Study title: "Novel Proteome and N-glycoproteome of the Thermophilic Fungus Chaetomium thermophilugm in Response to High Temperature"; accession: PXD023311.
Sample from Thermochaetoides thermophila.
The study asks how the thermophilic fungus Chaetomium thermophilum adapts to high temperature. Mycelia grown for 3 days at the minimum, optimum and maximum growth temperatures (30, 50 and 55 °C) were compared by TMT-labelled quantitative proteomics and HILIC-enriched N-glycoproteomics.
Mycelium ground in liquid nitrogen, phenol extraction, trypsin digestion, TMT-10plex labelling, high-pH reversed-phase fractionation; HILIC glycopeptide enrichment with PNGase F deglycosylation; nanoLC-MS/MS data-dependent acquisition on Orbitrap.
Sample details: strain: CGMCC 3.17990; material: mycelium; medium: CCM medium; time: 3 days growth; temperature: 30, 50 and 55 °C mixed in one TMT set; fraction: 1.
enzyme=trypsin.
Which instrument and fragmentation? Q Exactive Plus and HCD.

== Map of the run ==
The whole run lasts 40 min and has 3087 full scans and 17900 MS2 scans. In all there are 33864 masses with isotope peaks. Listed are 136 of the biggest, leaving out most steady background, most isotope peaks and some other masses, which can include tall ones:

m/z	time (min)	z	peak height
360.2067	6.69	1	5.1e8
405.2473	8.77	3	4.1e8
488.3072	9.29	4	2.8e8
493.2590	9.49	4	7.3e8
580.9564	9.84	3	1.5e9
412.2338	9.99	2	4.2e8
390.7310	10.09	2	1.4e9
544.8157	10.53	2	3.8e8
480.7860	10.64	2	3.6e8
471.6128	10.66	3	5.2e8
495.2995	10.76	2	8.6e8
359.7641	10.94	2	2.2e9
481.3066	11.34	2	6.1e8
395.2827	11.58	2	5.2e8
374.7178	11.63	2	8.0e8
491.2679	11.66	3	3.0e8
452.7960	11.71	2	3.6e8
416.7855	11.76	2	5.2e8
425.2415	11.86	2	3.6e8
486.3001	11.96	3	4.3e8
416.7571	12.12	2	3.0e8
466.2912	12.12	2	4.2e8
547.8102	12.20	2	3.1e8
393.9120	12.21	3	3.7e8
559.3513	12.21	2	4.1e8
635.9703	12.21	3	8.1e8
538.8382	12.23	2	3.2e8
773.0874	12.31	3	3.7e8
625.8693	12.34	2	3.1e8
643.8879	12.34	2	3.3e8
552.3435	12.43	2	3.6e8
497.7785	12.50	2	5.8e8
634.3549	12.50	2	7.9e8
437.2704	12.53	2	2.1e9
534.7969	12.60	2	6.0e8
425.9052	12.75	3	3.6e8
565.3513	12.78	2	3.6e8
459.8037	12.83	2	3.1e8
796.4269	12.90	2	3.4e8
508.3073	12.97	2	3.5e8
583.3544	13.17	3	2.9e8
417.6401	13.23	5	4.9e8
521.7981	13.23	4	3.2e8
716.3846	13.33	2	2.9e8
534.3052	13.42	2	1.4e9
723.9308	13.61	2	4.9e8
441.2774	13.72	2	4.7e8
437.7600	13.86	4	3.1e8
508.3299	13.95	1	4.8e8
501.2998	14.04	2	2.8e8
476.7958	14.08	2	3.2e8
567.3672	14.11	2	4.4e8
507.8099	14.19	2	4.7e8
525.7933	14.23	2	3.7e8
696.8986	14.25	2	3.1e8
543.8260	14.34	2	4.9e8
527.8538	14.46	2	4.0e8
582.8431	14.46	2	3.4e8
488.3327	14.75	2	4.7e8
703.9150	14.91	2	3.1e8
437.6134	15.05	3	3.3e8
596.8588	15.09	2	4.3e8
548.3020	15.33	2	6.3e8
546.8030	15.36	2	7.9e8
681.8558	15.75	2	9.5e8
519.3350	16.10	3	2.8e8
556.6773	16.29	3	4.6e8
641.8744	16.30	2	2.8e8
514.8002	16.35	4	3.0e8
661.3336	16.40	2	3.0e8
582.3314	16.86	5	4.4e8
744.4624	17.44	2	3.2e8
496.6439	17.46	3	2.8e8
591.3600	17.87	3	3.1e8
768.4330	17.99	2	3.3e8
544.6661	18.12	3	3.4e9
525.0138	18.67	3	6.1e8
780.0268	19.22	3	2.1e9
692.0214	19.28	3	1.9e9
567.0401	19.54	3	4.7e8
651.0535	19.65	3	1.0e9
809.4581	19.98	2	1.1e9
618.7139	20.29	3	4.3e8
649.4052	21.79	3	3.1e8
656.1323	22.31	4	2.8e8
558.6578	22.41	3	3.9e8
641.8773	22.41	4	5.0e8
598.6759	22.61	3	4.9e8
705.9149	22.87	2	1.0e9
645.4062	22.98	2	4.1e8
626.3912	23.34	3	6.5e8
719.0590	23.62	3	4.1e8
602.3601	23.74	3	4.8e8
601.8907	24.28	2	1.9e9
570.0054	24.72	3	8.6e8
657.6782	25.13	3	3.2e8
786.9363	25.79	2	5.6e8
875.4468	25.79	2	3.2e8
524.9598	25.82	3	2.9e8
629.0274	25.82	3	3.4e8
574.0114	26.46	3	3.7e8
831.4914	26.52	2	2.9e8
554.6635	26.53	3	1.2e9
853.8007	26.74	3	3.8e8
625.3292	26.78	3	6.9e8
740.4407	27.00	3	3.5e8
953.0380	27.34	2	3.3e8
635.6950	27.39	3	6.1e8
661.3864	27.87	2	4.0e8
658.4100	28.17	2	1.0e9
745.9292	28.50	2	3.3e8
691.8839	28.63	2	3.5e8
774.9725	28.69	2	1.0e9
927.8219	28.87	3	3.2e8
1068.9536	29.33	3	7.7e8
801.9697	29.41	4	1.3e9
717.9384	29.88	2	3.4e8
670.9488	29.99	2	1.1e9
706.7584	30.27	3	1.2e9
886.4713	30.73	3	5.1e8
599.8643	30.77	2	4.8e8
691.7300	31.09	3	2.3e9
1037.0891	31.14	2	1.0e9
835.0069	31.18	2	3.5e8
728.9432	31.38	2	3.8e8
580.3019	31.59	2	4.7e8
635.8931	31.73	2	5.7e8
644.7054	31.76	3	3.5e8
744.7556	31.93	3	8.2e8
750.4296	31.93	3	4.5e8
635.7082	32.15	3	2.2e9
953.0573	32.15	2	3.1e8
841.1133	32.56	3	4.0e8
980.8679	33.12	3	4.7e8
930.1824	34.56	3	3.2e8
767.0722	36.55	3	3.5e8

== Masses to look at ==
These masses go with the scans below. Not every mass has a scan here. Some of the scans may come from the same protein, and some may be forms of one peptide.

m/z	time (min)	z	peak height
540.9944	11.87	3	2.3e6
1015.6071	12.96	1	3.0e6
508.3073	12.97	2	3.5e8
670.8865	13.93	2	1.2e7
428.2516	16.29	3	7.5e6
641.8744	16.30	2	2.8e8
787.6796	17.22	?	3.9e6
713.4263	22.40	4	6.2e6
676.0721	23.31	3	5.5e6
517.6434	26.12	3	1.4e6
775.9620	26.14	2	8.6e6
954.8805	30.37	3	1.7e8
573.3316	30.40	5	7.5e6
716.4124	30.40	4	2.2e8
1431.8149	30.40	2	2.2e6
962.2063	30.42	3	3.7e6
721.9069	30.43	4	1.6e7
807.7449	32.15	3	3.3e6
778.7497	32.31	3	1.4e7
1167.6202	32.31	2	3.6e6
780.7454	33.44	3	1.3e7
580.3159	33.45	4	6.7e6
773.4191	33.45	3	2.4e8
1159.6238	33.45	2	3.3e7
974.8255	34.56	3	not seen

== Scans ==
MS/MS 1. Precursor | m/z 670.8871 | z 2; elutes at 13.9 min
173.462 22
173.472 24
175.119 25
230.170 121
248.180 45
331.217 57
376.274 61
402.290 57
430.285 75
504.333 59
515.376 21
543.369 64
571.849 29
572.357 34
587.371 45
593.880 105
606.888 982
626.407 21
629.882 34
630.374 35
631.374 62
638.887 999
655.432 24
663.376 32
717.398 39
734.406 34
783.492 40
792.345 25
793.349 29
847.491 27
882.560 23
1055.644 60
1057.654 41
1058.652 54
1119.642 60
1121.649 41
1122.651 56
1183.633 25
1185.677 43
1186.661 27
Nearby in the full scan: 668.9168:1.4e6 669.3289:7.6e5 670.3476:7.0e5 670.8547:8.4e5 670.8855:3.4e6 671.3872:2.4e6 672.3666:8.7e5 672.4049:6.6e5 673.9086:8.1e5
What it could be:
  [TMT6plex]-TVLM[Oxidation]M[Oxidation]GAK[TMT6plex] | 90%
Source protein: Elongation factor 2 (CTHT_0033570, G0S5T7, Chaetomium thermophilum)
Explained peaks: intact tag = 230.170, b1 = 331.217, y1 = 376.274, a2 = 402.290, b2 = 430.285, y3 = 504.333, a3 = 515.376, b3 = 543.369, y4-CH4SO = 587.371, b4-CH4SO = 626.407, parent-CH4SO^2 = 638.887, y5-CH4SO = 734.406, y6-CH4SO = 847.491

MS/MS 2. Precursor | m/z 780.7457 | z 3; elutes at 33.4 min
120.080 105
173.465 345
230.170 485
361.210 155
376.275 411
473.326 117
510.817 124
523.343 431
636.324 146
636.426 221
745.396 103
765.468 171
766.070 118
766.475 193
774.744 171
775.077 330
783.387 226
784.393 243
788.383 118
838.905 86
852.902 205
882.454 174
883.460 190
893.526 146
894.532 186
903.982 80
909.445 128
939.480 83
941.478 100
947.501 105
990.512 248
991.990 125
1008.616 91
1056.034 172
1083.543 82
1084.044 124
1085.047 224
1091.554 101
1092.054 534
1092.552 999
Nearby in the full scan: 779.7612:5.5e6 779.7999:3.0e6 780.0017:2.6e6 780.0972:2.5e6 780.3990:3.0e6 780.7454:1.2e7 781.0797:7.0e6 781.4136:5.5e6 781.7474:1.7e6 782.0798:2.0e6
What it could be: unknown

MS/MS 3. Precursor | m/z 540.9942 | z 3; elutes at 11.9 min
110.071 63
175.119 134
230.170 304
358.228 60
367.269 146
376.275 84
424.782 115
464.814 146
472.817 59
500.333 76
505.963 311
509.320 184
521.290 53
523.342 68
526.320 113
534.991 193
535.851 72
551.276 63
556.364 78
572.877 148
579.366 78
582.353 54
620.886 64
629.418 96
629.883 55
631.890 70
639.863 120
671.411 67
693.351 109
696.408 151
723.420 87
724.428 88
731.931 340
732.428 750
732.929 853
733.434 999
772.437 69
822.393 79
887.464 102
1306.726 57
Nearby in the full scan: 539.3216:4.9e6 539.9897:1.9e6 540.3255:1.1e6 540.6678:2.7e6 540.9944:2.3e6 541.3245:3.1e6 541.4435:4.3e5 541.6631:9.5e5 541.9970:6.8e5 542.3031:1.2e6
What it could be:
  [TMT6plex]-IK[TMT6plex]VEAASTTSR | 99%
Source protein: HMG box domain-containing protein (CTHT_0053790, G0SBJ4, Chaetomium thermophilum)
Explained peaks: y1 = 175.119, intact tag = 230.170, b4^2 = 464.814, b5^2 = 500.333, parent-H2O^3 = 534.991, b6^2 = 535.851, y5 = 551.276, b7^2 = 579.366, b8-H2O^2 = 620.886, y10^2 = 639.863, b9-H2O^2 = 671.411, y7 = 693.351, y8 = 822.393

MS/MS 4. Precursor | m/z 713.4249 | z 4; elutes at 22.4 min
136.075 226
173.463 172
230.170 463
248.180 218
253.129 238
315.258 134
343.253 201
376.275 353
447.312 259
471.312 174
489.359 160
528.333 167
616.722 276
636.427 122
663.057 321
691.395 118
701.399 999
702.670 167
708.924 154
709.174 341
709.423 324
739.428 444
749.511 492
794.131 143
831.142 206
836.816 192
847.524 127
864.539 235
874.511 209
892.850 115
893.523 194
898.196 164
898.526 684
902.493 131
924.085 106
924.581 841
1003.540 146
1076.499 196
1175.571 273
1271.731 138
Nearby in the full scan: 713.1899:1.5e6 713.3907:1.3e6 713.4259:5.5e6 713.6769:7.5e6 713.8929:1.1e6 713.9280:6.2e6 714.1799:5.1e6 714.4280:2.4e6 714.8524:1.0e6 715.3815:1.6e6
What it could be:
  [TMT6plex]-IQGPNYTPGK[TMT6plex]K[TMT6plex]DDLFIK[TMT6plex] | 99%
Source protein: Elongation factor 2 (CTHT_0033570, G0S5T7, Chaetomium thermophilum)
Explained peaks: immonium Y = 136.075, intact tag = 230.170, a1 = 315.258, b1 = 343.253, y1 = 376.275, b2 = 471.312, y2 = 489.359, b3 = 528.333, y10^3 = 616.722, y3 = 636.427, b12^3 = 663.057, b13^3 = 701.399, parent-H2O^4 = 708.924, parent-NH3^4 = 709.174, parent-NH3^4 isotope = 709.423, b5 = 739.428, y4 = 749.511, y15^3 = 794.131, y16^3 = 836.816, y5 = 864.539, b6 = 902.493, y10^2 = 924.581, b7 = 1003.540

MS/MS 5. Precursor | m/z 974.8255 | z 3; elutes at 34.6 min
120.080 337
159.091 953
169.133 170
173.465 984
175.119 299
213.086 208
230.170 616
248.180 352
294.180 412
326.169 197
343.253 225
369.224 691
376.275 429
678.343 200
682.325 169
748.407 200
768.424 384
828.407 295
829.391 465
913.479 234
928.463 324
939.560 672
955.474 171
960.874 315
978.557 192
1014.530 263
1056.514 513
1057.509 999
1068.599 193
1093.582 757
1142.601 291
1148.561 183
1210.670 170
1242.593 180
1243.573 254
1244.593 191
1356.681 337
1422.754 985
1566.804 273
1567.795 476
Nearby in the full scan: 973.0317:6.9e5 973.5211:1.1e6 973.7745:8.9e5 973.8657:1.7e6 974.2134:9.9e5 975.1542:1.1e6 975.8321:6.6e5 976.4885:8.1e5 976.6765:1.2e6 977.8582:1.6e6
What it could be:
  [TMT6plex]-N[Deamidated]SSYFVEWIPNNVQTALC[Carbamidomethyl]SIPPR | 90%
Source protein: Tubulin beta chain (CTHT_0041050, G0SA54, Chaetomium thermophilum)
Explained peaks: immonium F = 120.080, immonium W = 159.091, y1 = 175.119, intact tag = 230.170, y3 = 369.224, b4 = 682.325, b5 = 829.391, y8 = 913.479, b6 = 928.463, y9 = 1014.530, b7 = 1057.509, y10 = 1142.601, b8 = 1243.573, b9 = 1356.681, y14 = 1566.804, y14 isotope = 1567.795

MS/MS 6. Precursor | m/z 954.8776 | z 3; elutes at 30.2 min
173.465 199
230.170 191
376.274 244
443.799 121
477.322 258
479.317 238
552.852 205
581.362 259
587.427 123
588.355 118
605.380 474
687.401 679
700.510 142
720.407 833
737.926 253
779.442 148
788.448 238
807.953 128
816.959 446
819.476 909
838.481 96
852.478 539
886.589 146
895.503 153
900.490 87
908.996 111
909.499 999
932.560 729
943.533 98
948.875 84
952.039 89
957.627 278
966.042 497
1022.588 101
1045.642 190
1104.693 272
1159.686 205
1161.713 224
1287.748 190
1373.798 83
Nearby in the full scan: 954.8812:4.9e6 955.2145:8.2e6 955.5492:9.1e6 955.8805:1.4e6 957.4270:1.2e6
What it could be:
  [TMT6plex]-K[TMT6plex]IWAFGPDTTGANLLVDQTK[TMT6plex] | 99%
Source protein: Elongation factor 2 (CTHT_0033570, G0S5T7, Chaetomium thermophilum)
Explained peaks: intact tag = 230.170, y1 = 376.274, b3^2 = 443.799, y2 = 477.322, b4^2 = 479.317, b5^2 = 552.852, b6^2 = 581.362, b1 = 587.427, y3-NH3 = 588.355, y3 = 605.380, b8^2 = 687.401, b2 = 700.510, y4 = 720.407, b9^2 = 737.926, b10-H2O^2 = 779.442, b10^2 = 788.448, b11-H2O^2 = 807.953, b11^2 = 816.959, y5 = 819.476, b12^2 = 852.478, b3 = 886.589, b13-H2O^2 = 900.490, b13^2 = 909.499, y6 = 932.560, parent-H2O^3 = 948.875, b4 = 957.627, b14^2 = 966.042, b15^2 = 1022.588, y7 = 1045.642, b5 = 1104.693, y8 = 1159.686, b6 = 1161.713, y10 = 1287.748, b8 = 1373.798

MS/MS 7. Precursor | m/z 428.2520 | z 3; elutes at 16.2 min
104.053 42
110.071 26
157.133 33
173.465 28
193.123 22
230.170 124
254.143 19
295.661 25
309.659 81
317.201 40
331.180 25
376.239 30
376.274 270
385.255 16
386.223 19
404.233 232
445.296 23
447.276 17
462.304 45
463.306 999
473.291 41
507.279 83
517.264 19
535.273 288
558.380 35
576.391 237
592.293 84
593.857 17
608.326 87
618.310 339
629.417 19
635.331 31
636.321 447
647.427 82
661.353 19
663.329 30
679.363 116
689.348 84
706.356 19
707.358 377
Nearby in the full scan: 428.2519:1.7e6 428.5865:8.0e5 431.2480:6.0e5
What it could be:
  [TMT6plex]-SSMTALSK[TMT6plex] | 99%
Source protein: Elongation factor 2 (CTHT_0033570, G0S5T7, Chaetomium thermophilum)
Explained peaks: immonium M = 104.053, intact tag = 230.170, b1 = 317.201, a2 = 376.239, y1 = 376.274, b2-H2O = 386.223, b2 = 404.233, y2-H2O = 445.296, y2 = 463.306, a3 = 507.279, b3-H2O = 517.264, b3 = 535.273, y3-H2O = 558.380, y3 = 576.391, a4 = 608.326, b4-H2O = 618.310, y4-H2O = 629.417, b4 = 636.321, y4 = 647.427, a5 = 679.363, b5-H2O = 689.348, b5 = 707.358

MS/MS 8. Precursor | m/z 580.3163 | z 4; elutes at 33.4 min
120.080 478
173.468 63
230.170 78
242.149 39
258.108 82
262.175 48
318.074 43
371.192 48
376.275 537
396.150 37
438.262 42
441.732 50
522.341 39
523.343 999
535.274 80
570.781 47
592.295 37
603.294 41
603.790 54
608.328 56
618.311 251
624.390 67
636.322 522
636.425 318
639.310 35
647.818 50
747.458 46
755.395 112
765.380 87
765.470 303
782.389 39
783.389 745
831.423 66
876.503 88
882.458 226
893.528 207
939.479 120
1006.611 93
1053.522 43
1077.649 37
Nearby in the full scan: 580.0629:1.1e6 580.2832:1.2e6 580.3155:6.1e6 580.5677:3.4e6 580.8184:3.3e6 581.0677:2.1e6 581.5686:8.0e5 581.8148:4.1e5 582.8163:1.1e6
What it could be:
  [TMT6plex]-MSSTFVGNSTAIQELFK[TMT6plex] | 99%
Source protein: Tubulin beta chain (CTHT_0041050, G0SA54, Chaetomium thermophilum)
Explained peaks: immonium F = 120.080, intact tag = 230.170, int. IQ = 242.149, int. QE = 258.108, y2^2 = 262.175, int. IQE = 371.192, y1 = 376.275, y5-H2O^2 = 438.262, y2 = 523.343, b3 = 535.274, a4 = 608.328, b4-H2O = 618.311, b4 = 636.322, y3 = 636.425, y4-H2O = 747.458, a5 = 755.395, b5-H2O = 765.380, y4 = 765.470, b5 = 783.389, y5-NH3 = 876.503, b6 = 882.458, y5 = 893.528, b7 = 939.479, y6 = 1006.611, b8 = 1053.522, y7 = 1077.649

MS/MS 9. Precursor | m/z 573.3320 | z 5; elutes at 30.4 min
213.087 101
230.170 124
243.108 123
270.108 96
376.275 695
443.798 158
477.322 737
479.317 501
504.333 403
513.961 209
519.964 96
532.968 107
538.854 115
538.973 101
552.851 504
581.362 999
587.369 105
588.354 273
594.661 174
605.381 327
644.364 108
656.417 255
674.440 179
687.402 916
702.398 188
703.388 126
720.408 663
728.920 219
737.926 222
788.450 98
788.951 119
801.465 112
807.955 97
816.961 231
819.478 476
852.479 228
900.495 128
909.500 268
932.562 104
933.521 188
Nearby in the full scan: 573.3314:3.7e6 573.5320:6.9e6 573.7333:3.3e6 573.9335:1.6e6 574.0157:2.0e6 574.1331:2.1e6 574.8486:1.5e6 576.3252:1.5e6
The same neutral mass as scan 6, at another charge and at about the same time. Recurring here: scan 6's b12^2, b13^2, y1, y2, y3, y4, y5 and y6.
What it could be:
  [TMT6plex]-K[TMT6plex]IWAFGPDTTGANLLVDQTK[TMT6plex] | 99%
Source protein: Elongation factor 2 (CTHT_0033570, G0S5T7, Chaetomium thermophilum)
Explained peaks: int. PD = 213.087, intact tag = 230.170, int. GAN = 243.108, int. GPD = 270.108, y1 = 376.275, b3^2 = 443.798, y2 = 477.322, b4^2 = 479.317, b5^2 = 552.851, b6^2 = 581.362, y3-H2O = 587.369, y3-NH3 = 588.354, y3 = 605.381, b8^2 = 687.402, y4-H2O = 702.398, y4-NH3 = 703.388, y4 = 720.408, b9-H2O^2 = 728.920, b9^2 = 737.926, b10^2 = 788.450, b10^2 isotope = 788.951, y5-H2O = 801.465, b11-H2O^2 = 807.955, b11^2 = 816.961, y5 = 819.478, b12^2 = 852.479, b13-H2O^2 = 900.495, b13^2 = 909.500, y6 = 932.562
Likely also present: [TMT6plex]-DVVLYNLGIGAK[TMT6plex], charge 3, m/z 574.02; its peaks: y3 = 504.333, b4 = 656.417, y5 = 674.440, b6 = 933.521

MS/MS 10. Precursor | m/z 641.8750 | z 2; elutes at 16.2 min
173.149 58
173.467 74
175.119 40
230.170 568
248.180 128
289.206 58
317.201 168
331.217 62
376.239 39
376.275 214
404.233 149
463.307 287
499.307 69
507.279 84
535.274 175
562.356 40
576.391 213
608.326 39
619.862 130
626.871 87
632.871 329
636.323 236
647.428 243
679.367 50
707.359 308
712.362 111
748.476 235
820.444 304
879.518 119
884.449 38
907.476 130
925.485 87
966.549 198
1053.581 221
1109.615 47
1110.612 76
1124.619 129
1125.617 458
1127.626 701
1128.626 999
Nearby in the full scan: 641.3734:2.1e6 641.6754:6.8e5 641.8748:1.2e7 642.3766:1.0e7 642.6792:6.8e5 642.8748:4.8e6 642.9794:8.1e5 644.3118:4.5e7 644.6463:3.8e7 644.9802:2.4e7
The same neutral mass as scan 7, in a different charge state and at about the same time. The peaks in common include that scan's b2, b3, b4, b5, y1, y2, y3 and y4.
What it could be:
  [TMT6plex]-SSMTALSK[TMT6plex] | 99%
Source protein: Elongation factor 2 (CTHT_0033570, G0S5T7, Chaetomium thermophilum)
Explained peaks: intact tag = 230.170, a1 = 289.206, b1 = 317.201, a2 = 376.239, y1 = 376.275, b2 = 404.233, y2 = 463.307, a3 = 507.279, b3 = 535.274, y3 = 576.391, a4 = 608.326, parent-H2O^2 = 632.871, b4 = 636.323, y4 = 647.428, a5 = 679.367, b5 = 707.359, y5 = 748.476, b6 = 820.444, y6 = 879.518, b7 = 907.476, y7 = 966.549

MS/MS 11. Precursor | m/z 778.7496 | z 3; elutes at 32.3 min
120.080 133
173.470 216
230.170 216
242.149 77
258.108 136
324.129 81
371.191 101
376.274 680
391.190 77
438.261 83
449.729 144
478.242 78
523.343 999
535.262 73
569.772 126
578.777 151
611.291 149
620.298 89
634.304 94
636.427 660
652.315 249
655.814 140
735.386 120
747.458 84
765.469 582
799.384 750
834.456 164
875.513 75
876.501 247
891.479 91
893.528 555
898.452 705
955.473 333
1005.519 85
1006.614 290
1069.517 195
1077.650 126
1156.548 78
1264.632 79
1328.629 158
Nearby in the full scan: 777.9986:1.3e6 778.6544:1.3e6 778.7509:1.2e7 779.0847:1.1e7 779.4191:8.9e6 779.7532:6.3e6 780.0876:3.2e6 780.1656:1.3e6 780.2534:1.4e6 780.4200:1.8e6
Compared with scan 8, this peptide measures about 15.99 Da heavier. The peaks in common include that scan's y1, y2, y3, y4, y5, y6 and y7. Moved by the same mass: that scan's b4 to 652.315, b5 to 799.384, b6 to 898.452, b7 to 955.473, b8 to 1069.517.
What it could be:
  [TMT6plex]-M[Oxidation]SSTFVGNSTAIQELFK[TMT6plex] | 99%
Source protein: Tubulin beta chain (CTHT_0041050, G0SA54, Chaetomium thermophilum)
Explained peaks: immonium F = 120.080, intact tag = 230.170, int. IQ = 242.149, int. QE = 258.108, int. IQE = 371.191, y1 = 376.274, y5-H2O^2 = 438.261, y2 = 523.343, b4-H2O = 634.304, y3 = 636.427, b4 = 652.315, b5-CH4SO = 735.386, y4-H2O = 747.458, y4 = 765.469, b5 = 799.384, b6-CH4SO = 834.456, y5-H2O = 875.513, y5-NH3 = 876.501, b7-CH4SO = 891.479, y5 = 893.528, b6 = 898.452, b7 = 955.473, b8-CH4SO = 1005.519, y6 = 1006.614, b8 = 1069.517, y7 = 1077.650, b9 = 1156.548, b11-CH4SO = 1264.632, b11 = 1328.629

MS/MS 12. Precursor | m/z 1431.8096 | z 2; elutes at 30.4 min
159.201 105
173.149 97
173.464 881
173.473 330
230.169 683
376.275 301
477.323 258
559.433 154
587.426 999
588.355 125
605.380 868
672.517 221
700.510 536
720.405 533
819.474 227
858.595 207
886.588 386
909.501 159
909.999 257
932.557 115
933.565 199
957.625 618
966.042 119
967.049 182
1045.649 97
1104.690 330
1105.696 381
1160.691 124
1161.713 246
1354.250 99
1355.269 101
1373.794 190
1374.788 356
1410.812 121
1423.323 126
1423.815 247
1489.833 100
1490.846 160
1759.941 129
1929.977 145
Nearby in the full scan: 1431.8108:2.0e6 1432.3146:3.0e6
The same neutral mass as scan 6, at another charge and at about the same time. Recurring here: scan 6's b14^2, y1, y2, y3, y4, y5, y6 and y7.
What it could be:
  [TMT6plex]-K[TMT6plex]IWAFGPDTTGANLLVDQTK[TMT6plex] | 90%
Source protein: Elongation factor 2 (CTHT_0033570, G0S5T7, Chaetomium thermophilum)
Explained peaks: intact tag = 230.169, y1 = 376.275, y2 = 477.323, a1 = 559.433, b1 = 587.426, y3-NH3 = 588.355, y3 = 605.380, a2 = 672.517, b2 = 700.510, y4 = 720.405, y5 = 819.474, a3 = 858.595, b3 = 886.588, b13^2 = 909.501, b13^2 isotope = 909.999, y6 = 932.557, b4 = 957.625, b14^2 = 966.042, y7 = 1045.649, b5 = 1104.690, b5 isotope = 1105.696, b6 = 1161.713, b8 = 1373.794, y12 = 1489.833, y12 isotope = 1490.846

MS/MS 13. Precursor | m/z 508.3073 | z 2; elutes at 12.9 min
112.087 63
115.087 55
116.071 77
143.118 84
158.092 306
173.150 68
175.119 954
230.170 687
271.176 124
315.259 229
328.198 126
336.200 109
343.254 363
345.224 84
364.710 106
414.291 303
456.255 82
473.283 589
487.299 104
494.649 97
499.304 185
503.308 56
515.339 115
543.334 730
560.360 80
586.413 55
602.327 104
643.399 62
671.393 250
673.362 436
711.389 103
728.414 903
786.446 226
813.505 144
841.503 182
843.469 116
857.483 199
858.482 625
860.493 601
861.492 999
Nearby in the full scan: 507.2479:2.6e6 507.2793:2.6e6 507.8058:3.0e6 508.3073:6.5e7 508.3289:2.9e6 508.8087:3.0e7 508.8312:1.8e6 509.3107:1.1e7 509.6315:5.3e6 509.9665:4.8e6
What it could be:
  [TMT6plex]-LAEQGIR | 99%
Source protein: Putative mitochondrial carrier protein (CTHT_0008520, G0S028, Chaetomium thermophilum)
Explained peaks: immonium R-NH3 = 112.087, y1-NH3 = 158.092, y1 = 175.119, intact tag = 230.170, y2-NH3 = 271.176, a1 = 315.259, y3-NH3 = 328.198, b1 = 343.254, y3 = 345.224, b2 = 414.291, y4-NH3 = 456.255, y4 = 473.283, parent-H2O^2 = 499.304, a3 = 515.339, b3 = 543.334, y5 = 602.327, a4 = 643.399, b4 = 671.393, y6 = 673.362, b5-NH3 = 711.389, b5 = 728.414, a6 = 813.505, b6 = 841.503

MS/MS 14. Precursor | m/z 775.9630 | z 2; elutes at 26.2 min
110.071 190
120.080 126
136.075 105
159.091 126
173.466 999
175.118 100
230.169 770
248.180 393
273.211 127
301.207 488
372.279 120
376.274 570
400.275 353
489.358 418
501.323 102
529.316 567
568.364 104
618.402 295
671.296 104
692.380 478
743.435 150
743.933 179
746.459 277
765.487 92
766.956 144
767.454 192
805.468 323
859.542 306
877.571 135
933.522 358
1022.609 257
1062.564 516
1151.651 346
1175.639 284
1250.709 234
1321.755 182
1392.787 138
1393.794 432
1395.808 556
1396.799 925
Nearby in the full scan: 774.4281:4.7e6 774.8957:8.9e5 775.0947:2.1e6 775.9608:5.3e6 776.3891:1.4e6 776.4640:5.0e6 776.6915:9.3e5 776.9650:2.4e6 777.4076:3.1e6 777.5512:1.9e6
What it could be:
  [TMT6plex]-AVQ[Deamidated]YLQEIK[TMT6plex] | 99%
Source protein: Elongation factor 2 (CTHT_0033570, G0S5T7, Chaetomium thermophilum)
Explained peaks: immonium Y = 136.075, intact tag = 230.169, a1 = 273.211, b1 = 301.207, a2 = 372.279, y1 = 376.274, b2 = 400.275, y2 = 489.358, a3 = 501.323, b3 = 529.316, y3 = 618.402, b4 = 692.380, y4 = 746.459, parent-H2O^2 = 766.956, parent-NH3^2 = 767.454, b5 = 805.468, y5 = 859.542, b6 = 933.522, y6 = 1022.609, b7 = 1062.564, y7 = 1151.651, b8 = 1175.639, y8 = 1250.709

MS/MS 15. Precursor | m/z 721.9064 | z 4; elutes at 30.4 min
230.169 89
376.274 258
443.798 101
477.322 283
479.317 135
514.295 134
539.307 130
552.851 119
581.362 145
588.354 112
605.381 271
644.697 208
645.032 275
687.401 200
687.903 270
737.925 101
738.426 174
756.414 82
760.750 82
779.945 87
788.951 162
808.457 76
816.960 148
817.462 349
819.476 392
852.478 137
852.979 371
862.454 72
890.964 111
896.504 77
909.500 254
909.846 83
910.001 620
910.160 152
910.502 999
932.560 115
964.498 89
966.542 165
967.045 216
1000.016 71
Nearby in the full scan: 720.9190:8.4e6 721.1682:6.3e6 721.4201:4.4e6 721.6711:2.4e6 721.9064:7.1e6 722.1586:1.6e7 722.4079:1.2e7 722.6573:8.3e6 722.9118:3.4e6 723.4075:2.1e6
What it could be: unassigned

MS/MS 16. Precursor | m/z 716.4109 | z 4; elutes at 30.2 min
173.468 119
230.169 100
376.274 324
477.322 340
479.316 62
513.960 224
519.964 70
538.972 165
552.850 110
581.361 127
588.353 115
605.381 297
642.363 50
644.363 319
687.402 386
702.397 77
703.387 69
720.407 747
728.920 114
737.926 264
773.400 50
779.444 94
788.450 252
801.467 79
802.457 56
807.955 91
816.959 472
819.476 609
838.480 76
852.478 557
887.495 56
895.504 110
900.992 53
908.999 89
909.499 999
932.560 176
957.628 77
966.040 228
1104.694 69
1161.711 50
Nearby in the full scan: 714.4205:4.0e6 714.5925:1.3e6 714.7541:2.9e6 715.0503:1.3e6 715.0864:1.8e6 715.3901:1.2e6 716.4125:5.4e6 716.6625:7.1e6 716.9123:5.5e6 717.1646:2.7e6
The same neutral mass as scan 6, in a different charge state and at about the same time. Recurring here: scan 6's b13^2, b14^2, y1, y2, y3, y4, y5 and y6.
What it could be:
  [TMT6plex]-K[TMT6plex]IWAFGPDTTGANLLVDQTK[TMT6plex] | 99%
Source protein: Elongation factor 2 (CTHT_0033570, G0S5T7, Chaetomium thermophilum)
Explained peaks: intact tag = 230.169, y1 = 376.274, y2 = 477.322, b4^2 = 479.316, b5^2 = 552.850, b6^2 = 581.361, y3-NH3 = 588.353, y3 = 605.381, b8^2 = 687.402, y4-H2O = 702.397, y4-NH3 = 703.387, y4 = 720.407, b9-H2O^2 = 728.920, b9^2 = 737.926, b10-H2O^2 = 779.444, b10^2 = 788.450, y5-H2O = 801.467, y5-NH3 = 802.457, b11-H2O^2 = 807.955, b11^2 = 816.959, y5 = 819.476, b12^2 = 852.478, b13-NH3^2 = 900.992, b13^2 = 909.499, y6 = 932.560, b4 = 957.628, b14^2 = 966.040, b5 = 1104.694, b6 = 1161.711

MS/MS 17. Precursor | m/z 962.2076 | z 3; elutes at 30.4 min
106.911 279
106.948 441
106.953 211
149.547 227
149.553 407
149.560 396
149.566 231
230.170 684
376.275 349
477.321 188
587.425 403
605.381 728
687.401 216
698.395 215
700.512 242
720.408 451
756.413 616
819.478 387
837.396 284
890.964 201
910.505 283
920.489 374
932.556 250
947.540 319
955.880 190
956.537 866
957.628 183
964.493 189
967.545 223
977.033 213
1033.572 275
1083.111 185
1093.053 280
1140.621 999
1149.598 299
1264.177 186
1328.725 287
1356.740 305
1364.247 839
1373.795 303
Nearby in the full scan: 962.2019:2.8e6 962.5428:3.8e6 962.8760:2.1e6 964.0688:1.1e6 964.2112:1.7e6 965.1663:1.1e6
What it could be: unassigned

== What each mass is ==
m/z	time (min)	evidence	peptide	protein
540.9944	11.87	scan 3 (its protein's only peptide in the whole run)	[TMT6plex]-IK[TMT6plex]VEAASTTSR	HMG box domain-containing protein (G0SBJ4) (rests on one peptide)
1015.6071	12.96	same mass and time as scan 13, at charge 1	[TMT6plex]-LAEQGIR	Putative mitochondrial carrier protein (G0S028)
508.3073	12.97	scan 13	[TMT6plex]-LAEQGIR	Putative mitochondrial carrier protein (G0S028)
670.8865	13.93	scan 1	[TMT6plex]-TVLM[Oxidation]M[Oxidation]GAK[TMT6plex]	Elongation factor 2 (G0S5T7)
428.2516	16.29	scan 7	[TMT6plex]-SSMTALSK[TMT6plex]	Elongation factor 2 (G0S5T7)
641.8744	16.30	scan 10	[TMT6plex]-SSMTALSK[TMT6plex]	Elongation factor 2 (G0S5T7)
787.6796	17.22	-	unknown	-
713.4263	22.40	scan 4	[TMT6plex]-IQGPNYTPGK[TMT6plex]K[TMT6plex]DDLFIK[TMT6plex]	Elongation factor 2 (G0S5T7)
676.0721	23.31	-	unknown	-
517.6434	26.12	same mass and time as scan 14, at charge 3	[TMT6plex]-AVQ[Deamidated]YLQEIK[TMT6plex]	Elongation factor 2 (G0S5T7)
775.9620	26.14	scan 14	[TMT6plex]-AVQ[Deamidated]YLQEIK[TMT6plex]	Elongation factor 2 (G0S5T7)
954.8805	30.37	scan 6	[TMT6plex]-K[TMT6plex]IWAFGPDTTGANLLVDQTK[TMT6plex]	Elongation factor 2 (G0S5T7)
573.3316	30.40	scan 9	[TMT6plex]-K[TMT6plex]IWAFGPDTTGANLLVDQTK[TMT6plex]	Elongation factor 2 (G0S5T7)
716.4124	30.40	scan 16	[TMT6plex]-K[TMT6plex]IWAFGPDTTGANLLVDQTK[TMT6plex]	Elongation factor 2 (G0S5T7)
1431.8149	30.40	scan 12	[TMT6plex]-K[TMT6plex]IWAFGPDTTGANLLVDQTK[TMT6plex]	Elongation factor 2 (G0S5T7)
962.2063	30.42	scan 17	unknown	-
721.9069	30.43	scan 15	unknown	-
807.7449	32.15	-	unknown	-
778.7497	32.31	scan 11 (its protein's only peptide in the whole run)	[TMT6plex]-M[Oxidation]SSTFVGNSTAIQELFK[TMT6plex]	Tubulin beta chain (G0SA54) (rests on one peptide)
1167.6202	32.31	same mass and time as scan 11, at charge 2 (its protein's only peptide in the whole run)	[TMT6plex]-M[Oxidation]SSTFVGNSTAIQELFK[TMT6plex]	Tubulin beta chain (G0SA54) (rests on one peptide)
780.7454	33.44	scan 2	unknown	-
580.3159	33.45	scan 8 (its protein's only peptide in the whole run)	[TMT6plex]-MSSTFVGNSTAIQELFK[TMT6plex]	Tubulin beta chain (G0SA54) (rests on one peptide)
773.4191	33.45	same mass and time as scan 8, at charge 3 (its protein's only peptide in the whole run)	[TMT6plex]-MSSTFVGNSTAIQELFK[TMT6plex]	Tubulin beta chain (G0SA54) (rests on one peptide)
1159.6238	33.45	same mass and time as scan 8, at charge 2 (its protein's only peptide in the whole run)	[TMT6plex]-MSSTFVGNSTAIQELFK[TMT6plex]	Tubulin beta chain (G0SA54) (rests on one peptide)
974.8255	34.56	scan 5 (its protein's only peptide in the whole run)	[TMT6plex]-N[Deamidated]SSYFVEWIPNNVQTALC[Carbamidomethyl]SIPPR	Tubulin beta chain (G0SA54) (rests on one peptide)

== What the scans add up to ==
- Scans 1, 4, 6, 7, 9, 10, 12, 14 and 16: 5 peptides of Elongation factor 2 (CTHT_0033570, G0S5T7, Chaetomium thermophilum). These scans cover residues 415-431, 436-443, 573-580 and 634-662 of its 845 residues.
- Scans 5, 8 and 11: 2 peptides of Tubulin beta chain (CTHT_0041050, G0SA54, Chaetomium thermophilum). These scans cover residues 337-359 and 363-379 of its 447 residues.